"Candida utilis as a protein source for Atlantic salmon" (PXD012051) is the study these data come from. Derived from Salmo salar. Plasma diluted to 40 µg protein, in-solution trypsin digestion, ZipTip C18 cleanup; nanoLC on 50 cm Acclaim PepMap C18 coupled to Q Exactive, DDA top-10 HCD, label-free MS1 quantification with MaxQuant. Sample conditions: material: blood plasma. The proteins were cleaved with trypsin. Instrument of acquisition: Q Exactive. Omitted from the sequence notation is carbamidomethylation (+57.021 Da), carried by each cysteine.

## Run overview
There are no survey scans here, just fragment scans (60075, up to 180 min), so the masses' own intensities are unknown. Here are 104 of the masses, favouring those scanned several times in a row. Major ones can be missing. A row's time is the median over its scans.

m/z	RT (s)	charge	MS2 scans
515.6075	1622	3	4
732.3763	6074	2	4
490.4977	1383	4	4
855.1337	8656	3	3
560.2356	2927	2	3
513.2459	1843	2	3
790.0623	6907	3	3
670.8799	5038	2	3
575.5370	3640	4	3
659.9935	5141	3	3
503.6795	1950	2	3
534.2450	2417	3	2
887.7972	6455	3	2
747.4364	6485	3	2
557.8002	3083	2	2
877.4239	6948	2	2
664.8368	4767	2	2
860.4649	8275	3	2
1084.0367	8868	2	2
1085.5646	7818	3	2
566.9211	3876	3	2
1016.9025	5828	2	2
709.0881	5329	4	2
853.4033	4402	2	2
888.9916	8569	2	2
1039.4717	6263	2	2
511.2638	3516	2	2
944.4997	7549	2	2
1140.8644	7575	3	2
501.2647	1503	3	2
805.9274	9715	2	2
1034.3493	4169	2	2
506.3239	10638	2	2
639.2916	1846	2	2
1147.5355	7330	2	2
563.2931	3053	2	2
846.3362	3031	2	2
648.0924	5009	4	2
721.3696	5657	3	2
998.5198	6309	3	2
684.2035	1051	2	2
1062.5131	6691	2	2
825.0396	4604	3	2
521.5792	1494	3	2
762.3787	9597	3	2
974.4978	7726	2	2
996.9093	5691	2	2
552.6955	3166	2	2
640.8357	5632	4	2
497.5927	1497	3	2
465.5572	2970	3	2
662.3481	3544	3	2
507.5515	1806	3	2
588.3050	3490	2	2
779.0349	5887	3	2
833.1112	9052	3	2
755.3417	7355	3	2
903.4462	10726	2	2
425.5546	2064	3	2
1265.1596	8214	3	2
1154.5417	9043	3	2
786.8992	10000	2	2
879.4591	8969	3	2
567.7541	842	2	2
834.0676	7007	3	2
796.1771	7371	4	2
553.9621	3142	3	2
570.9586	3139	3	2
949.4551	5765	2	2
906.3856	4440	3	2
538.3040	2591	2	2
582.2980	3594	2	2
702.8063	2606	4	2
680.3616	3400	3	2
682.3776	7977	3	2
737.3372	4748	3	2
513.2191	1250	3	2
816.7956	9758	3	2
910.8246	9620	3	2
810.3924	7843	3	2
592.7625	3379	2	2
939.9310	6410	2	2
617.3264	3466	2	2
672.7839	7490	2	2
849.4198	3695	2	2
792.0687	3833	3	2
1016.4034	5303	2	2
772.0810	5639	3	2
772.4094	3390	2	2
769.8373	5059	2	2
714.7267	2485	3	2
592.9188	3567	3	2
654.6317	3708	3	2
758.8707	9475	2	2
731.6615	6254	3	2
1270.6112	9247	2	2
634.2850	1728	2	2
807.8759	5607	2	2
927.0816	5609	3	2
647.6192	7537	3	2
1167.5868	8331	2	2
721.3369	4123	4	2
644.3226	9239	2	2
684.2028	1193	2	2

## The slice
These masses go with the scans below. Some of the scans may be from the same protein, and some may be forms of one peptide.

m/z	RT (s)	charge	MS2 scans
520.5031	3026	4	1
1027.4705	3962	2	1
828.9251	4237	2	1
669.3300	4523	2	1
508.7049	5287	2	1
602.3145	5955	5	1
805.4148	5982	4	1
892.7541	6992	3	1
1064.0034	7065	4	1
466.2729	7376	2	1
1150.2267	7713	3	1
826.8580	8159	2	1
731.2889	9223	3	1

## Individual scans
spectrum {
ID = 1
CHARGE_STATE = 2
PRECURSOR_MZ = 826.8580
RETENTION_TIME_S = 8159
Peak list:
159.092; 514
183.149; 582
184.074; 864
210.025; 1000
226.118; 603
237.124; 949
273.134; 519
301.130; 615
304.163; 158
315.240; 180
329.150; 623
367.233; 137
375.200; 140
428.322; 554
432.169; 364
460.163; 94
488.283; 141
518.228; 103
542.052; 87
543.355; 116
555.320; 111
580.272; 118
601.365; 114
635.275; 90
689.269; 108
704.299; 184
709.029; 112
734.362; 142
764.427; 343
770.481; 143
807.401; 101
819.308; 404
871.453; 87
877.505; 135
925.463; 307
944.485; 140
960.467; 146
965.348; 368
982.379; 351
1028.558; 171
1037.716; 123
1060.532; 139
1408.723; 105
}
Assigned peaks: 329.15 y2 +YF, 301.13 b2 +NW, 432.17 b3 +M, 819.31 b7, 982.38 b8 +Y, 965.35 b8-NH3, 273.13 a2, 159.09 imm(W)
Top candidate: NWMNSADYVAATYF [likely]
From: Protein LEG1 homolog (LOC106571352, A0A1S3M9N9), if the peptide is right

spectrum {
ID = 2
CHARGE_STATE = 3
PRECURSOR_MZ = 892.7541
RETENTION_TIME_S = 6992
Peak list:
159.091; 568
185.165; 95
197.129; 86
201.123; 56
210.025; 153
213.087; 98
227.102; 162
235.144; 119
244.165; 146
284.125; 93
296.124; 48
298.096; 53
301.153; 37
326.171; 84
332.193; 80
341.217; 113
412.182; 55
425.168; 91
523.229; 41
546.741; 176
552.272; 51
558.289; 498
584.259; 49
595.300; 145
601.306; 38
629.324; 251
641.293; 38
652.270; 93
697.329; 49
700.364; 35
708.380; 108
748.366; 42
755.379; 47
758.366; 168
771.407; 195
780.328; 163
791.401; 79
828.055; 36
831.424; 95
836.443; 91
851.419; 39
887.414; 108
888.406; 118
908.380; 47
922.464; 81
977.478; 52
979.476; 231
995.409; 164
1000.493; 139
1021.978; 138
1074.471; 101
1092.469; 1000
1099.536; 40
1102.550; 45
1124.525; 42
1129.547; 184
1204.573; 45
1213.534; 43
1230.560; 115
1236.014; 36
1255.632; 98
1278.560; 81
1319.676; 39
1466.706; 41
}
Assigned peaks: 332.19 y3 +GQK, 558.29 y5 +PE, 629.32 y6 +A, 758.37 y7 +E, 887.41 y8 +E, 1000.49 y9 +L, 1129.55 y10 +E, 771.41 b7, 1102.55 b10 +PSF, 641.29 b6-NH3, 851.42 b8-NH3, 284.13 int PEG, 326.17 int PEV, 412.18 int PEGQ, 700.36 int PEVFNL
Top candidate: APEVFNLPSFCEGVELEEAPEGQK [probable]
From: Ependymin-1 (EPD1, B5X8W5)

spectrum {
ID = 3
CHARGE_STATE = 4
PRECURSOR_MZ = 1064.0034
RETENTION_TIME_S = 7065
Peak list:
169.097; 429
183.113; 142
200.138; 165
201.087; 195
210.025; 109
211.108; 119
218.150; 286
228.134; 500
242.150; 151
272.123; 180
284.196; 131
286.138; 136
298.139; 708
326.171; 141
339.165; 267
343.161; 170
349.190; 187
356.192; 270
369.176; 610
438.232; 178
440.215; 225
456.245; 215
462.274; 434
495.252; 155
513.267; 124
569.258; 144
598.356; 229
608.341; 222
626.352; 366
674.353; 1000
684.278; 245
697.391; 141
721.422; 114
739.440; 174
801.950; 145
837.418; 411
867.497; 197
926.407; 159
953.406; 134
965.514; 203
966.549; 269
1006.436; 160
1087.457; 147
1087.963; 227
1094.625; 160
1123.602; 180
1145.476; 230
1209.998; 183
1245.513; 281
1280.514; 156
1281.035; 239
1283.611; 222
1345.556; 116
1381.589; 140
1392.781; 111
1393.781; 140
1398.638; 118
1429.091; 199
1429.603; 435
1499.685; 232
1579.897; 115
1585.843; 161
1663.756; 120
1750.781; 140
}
Assigned peaks: 218.15 y2 +AK, 349.19 y3 +M, 462.27 y4 +L, 674.35 y6 +PD, 837.42 y7 +Y, 965.51 y8 +K, 356.19 y9+++ +T, 200.14 y2-H2O
Top candidate: DVIGGGLIQVQVQEPAEAAGDYCTSYTDCSTKYPDLMAK with an M+2 precursor [possible]
From: Protein LEG1 homolog (LOC106571352, A0A1S3M9N9), if the peptide is right

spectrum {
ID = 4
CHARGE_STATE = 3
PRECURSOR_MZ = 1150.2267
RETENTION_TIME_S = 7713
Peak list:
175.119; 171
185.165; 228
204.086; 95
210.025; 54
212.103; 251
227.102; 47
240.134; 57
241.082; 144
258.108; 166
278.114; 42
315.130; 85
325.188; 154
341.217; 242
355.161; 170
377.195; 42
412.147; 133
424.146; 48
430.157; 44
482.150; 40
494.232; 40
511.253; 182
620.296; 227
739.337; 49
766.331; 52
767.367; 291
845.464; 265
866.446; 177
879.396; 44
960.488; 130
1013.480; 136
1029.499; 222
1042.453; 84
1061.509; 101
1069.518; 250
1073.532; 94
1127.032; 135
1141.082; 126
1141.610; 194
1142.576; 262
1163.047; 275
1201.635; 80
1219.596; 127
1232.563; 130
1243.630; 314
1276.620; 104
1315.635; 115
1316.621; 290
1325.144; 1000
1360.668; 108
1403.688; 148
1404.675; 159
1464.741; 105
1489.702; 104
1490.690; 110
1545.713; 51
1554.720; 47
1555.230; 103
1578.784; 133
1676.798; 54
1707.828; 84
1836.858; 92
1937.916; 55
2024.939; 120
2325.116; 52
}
Assigned peaks: 175.12 y1 +R, 1073.53 y8, 1013.48 y16++, 2325.12 y19 +ADL, 1163.05 y19++, 1219.60 y20++ +I, 1276.62 y21++ +N, 1325.14 y22++ +P, 1360.67 y23++ +A, 1554.72 y27++, 341.22 b3 +VLQ, 2024.94 b19, 1061.51 y17-NH3++, 1316.62 y22-NH3++, 1545.71 y27-H2O++, 879.40 b9-H2O, 185.17 a2, 1555.23 y27++ M+1
Top candidate: VLQEGDSAPNIADLSKEE(me)NHTLYIFGWMTR [unlikely]; or VLQEGDSAPNIADLSKE(me)ENHTLYIFGWMTR [unlikely]; or VLQEGDSAPNIADLSK(me)EENHTLYIFGWMTR [unlikely]
From: Protein LEG1 homolog (LOC106571352, A0A1S3M9N9), if the peptide is right

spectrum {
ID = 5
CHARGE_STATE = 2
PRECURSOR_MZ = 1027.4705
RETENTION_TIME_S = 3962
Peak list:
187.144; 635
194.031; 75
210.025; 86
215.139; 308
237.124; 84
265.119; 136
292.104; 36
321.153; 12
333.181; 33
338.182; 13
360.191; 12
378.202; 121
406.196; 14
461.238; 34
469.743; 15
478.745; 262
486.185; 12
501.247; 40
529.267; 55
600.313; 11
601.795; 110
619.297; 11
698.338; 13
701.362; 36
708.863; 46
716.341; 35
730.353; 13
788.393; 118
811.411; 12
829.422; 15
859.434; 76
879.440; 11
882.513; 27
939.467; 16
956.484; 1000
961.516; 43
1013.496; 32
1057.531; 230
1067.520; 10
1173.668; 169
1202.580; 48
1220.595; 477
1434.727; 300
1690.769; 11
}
Assigned peaks: no assignments
Top candidate: not identified

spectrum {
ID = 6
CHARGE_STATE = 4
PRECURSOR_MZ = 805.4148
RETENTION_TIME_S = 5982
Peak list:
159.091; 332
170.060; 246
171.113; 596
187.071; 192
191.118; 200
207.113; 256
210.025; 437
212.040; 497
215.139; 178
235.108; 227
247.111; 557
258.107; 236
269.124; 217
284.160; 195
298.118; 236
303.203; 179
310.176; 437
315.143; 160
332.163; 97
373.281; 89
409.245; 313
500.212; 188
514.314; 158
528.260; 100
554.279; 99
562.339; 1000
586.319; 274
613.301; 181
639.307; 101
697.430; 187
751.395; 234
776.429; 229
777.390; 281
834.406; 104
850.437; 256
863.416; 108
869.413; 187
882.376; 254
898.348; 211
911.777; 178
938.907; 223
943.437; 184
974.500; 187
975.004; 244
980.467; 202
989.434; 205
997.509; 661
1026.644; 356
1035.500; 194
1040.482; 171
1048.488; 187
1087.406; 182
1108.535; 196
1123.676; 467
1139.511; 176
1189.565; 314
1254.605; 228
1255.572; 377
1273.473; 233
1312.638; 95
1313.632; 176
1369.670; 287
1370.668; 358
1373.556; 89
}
Assigned peaks: 373.28 y3 +LLK, 1123.68 y10, 562.34 y10++, 776.43 y14++, 974.50 y17++ +CHV, 269.12 b3 +NPG, 834.41 b15++, 1048.49 b19++, 1254.61 b12-NH3, 869.41 b16-NH3++, 975.00 y17++ M+1
Top candidate: NPGNFGDKNTLICHVSGFHPPDISIQLLK [possible]
From: Beta-2-microglobulin (B2m, Q9DD37), if the peptide is right

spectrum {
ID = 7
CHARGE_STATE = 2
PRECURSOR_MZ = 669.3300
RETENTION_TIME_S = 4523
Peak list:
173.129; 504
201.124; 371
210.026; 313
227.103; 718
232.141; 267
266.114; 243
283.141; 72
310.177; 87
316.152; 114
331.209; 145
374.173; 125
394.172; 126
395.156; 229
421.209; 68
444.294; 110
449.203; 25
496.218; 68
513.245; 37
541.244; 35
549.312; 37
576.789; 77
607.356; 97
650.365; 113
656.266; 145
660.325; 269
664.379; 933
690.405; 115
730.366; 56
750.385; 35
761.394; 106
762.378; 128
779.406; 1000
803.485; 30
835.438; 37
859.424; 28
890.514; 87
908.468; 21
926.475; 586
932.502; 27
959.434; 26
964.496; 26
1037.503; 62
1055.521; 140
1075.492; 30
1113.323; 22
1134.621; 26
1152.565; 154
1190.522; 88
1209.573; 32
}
Assigned peaks: 232.14 y2 +GR, 331.21 y3 +V, 444.29 y4 +L, 607.36 y5 +Y, 664.38 y6 +G, 779.41 y7 +N(deam), 926.48 y8 +F, 1055.52 y9 +E, 1152.57 y10 +P, 576.79 y10++, 283.14 b3 +QGP, 762.38 y7-NH3, 1037.50 y9-H2O, 266.11 b3-NH3, 394.17 b4-H2O, 395.16 b4-NH3, 541.24 b5-H2O, 656.27 b6-H2O, 660.33 precursor-H2O++, 227.10 int PE, 374.17 int PEF, 449.20 int N(deam)GYL
Top candidate: QGPEFN(deam)GYLVGR [confident]
From: Carboxypeptidase N catalytic chain isoform X1 (cpn1, A0ABM3DG83)

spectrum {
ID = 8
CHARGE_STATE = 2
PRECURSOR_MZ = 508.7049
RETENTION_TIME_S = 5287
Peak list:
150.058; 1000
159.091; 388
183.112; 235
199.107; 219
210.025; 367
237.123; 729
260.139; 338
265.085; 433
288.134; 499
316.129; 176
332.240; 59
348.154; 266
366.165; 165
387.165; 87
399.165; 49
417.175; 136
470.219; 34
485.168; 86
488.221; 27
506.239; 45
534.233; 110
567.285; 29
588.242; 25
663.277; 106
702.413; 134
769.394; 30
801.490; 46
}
Assigned peaks: 150.06 y1 +M, 265.09 y2 +D, 366.17 b3 +TYT, 348.15 b3-H2O, 534.23 b4-H2O, 663.28 b5-H2O, 237.12 a2, 260.14 int TW-CO, 288.13 int TW, 316.13 int WE, 387.17 int WEA, 399.17 int TWE-H2O, 417.18 int TWE, 159.09 imm(W)
Top candidate: TYTWEADM [possible]
From: Beta-2-microglobulin (B2m, Q9DD37), if the peptide is right

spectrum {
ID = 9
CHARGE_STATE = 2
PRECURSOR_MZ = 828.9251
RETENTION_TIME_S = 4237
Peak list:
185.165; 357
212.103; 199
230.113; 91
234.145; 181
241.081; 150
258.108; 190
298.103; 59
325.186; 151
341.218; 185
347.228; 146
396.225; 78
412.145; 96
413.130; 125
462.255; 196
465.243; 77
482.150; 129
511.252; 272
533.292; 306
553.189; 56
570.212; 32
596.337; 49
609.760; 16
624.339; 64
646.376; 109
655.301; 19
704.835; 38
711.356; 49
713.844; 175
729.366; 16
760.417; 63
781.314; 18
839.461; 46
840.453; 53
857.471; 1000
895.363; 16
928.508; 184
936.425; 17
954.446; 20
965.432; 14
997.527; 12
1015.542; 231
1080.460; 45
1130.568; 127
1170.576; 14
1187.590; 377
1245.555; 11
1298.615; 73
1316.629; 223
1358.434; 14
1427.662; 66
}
Assigned peaks: 234.15 y2 +SK, 347.23 y3 +L, 462.26 y4 +D, 533.29 y5 +A, 646.38 y6 +I, 760.42 y7 +N, 857.47 y8 +P, 928.51 y9 +A, 1015.54 y10 +S, 1130.57 y11 +D, 1187.59 y12 +G, 1316.63 y13 +E, 341.22 b3 +VLQ, 839.46 y8-H2O, 840.45 y8-NH3, 997.53 y10-H2O, 1298.62 y13-H2O, 1427.66 y14-NH3, 713.84 y14-H2O++, 185.17 a2, 212.10 int PN, 230.11 int QE-CO, 258.11 int QE, 325.19 int PNI, 396.23 int APNI, 511.25 int PNIAD, 624.34 int PNIADL
Top candidate: VLQEGDSAPNIADLSK [confident]
From: Protein LEG1 homolog (LOC106571352, A0A1S3M9N9)

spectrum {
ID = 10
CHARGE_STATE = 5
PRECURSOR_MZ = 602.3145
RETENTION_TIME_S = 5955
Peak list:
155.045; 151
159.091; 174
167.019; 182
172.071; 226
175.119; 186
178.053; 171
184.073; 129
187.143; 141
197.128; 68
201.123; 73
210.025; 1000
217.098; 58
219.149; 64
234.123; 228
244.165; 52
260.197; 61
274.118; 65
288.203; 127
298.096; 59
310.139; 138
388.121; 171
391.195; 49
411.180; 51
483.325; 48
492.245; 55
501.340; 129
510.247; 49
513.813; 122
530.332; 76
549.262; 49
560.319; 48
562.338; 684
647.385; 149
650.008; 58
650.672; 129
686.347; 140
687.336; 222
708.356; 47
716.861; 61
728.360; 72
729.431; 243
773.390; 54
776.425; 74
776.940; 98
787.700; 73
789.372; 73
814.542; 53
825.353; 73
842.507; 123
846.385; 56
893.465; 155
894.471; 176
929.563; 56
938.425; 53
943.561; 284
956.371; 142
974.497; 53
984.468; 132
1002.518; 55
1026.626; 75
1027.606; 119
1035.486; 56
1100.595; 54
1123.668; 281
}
Assigned peaks: 260.20 y2 +LK, 187.14 y3++ +L, 501.34 y4 +Q, 814.54 y7 +ISI, 929.56 y8 +D, 1026.63 y9 +P, 513.81 y9++, 1123.67 y10 +P, 562.34 y10++, 776.43 y14++, 974.50 y17++ +CHV, 650.01 y17+++, 172.07 b2 +GN, 483.33 y4-H2O, 155.05 b2-NH3, 310.14 int PPD, 391.20 int VSGF, 411.18 int ICH, 510.25 int ICHV
Top candidate: GNFGDKNTLICHVSGFHPPDISIQLLK [probable]
From: Beta-2-microglobulin (B2m, Q9DD37)

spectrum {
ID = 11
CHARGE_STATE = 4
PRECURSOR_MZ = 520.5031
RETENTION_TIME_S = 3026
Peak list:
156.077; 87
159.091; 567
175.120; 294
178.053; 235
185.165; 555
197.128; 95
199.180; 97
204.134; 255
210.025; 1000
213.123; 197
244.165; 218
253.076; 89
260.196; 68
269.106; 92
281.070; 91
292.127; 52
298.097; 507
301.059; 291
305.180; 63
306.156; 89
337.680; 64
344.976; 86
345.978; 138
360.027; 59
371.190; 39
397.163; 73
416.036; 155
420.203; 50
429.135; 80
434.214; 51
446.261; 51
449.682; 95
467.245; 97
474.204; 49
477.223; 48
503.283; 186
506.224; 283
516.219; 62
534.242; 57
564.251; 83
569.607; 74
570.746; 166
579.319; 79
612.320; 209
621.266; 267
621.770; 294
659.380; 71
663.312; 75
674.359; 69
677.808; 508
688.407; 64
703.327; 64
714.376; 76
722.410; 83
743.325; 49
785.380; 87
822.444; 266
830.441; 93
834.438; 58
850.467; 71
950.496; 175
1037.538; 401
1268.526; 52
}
Assigned peaks: 204.13 y2 +GK, 305.18 y3 +T, 503.28 y5 +PT, 659.38 y6 +R, 822.44 y7 +Y, 950.50 y8 +Q, 1037.54 y9 +S, 612.32 y10++ +W, 785.38 y13++ +MTN, 569.61 y14+++ +H, 467.25 y8-NH3++, 185.17 a2, 397.16 int VCH, 429.14 int CHM, 516.22 int NWSQ, 159.09 imm(W)
Top candidate: LVCHMTNWSQYRPTTGK [confident]
From: chitinase (chia.1, A0A1S3P6P2)

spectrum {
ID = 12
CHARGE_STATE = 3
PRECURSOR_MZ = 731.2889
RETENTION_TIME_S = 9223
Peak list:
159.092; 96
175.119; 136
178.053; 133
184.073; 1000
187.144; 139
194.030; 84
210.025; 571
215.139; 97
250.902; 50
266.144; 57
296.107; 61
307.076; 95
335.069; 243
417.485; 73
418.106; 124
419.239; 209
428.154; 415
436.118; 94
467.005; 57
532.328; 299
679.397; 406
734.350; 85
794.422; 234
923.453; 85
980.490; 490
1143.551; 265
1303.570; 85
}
Assigned peaks: no assignments
Top candidate: not identified

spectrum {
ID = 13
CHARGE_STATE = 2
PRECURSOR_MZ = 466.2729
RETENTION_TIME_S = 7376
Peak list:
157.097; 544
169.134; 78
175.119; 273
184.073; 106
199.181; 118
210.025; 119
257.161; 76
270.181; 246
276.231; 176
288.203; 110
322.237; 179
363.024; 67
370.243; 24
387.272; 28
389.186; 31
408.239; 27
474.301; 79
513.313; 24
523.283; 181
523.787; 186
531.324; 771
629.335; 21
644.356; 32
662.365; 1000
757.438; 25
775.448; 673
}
Assigned peaks: 175.12 y1 +R, 387.27 y3 +LV, 474.30 y4 +S, 531.32 y5 +G, 662.37 y6 +M, 775.45 y7 +L, 157.10 b1 +(carb)-I, 270.18 b2 +L, 257.16 y2-NH3, 370.24 y3-NH3, 513.31 y5-H2O, 644.36 y6-H2O, 389.19 int LMGS
Top candidate: (carb)-ILMGSLVR [probable]
From: Protein LEG1 homolog (LOC106571352, A0A1S3M9N9)

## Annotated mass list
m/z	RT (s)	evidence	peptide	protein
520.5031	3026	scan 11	LVCHMTNWSQYRPTTGK	chia.1
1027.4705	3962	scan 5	unknown	-
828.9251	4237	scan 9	VLQEGDSAPNIADLSK	Protein LEG1 homolog (A0A1S3M9N9)
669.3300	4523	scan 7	QGPEFN(deam)GYLVGR	cpn1
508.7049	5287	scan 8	TYTWEADM (uncertain)	B2m, if the peptide is right
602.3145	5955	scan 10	GNFGDKNTLICHVSGFHPPDISIQLLK	B2m
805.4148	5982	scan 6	NPGNFGDKNTLICHVSGFHPPDISIQLLK (uncertain)	B2m, if the peptide is right
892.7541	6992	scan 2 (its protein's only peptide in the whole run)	APEVFNLPSFCEGVELEEAPEGQK	EPD1 (rests on one peptide)
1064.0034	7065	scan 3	DVIGGGLIQVQVQEPAEAAGDYCTSYTDCSTKYPDLMAK with an M+2 precursor (uncertain)	Protein LEG1 homolog (A0A1S3M9N9), if the peptide is right
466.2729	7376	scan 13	(carb)-ILMGSLVR	Protein LEG1 homolog (A0A1S3M9N9)
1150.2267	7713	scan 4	VLQEGDSAPNIADLSKEE(me)NHTLYIFGWMTR (only a guess)	Protein LEG1 homolog (A0A1S3M9N9), if the peptide is right
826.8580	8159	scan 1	NWMNSADYVAATYF (uncertain)	Protein LEG1 homolog (A0A1S3M9N9), if the peptide is right
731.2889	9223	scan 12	unknown	-

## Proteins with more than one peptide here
- Scans 9 and 13: 2 peptides of Protein LEG1 homolog (LOC106571352, A0A1S3M9N9). These scans cover residues 274-289 and 307-314 of its 358 residues. Scans 1, 3 and 4 may belong here too.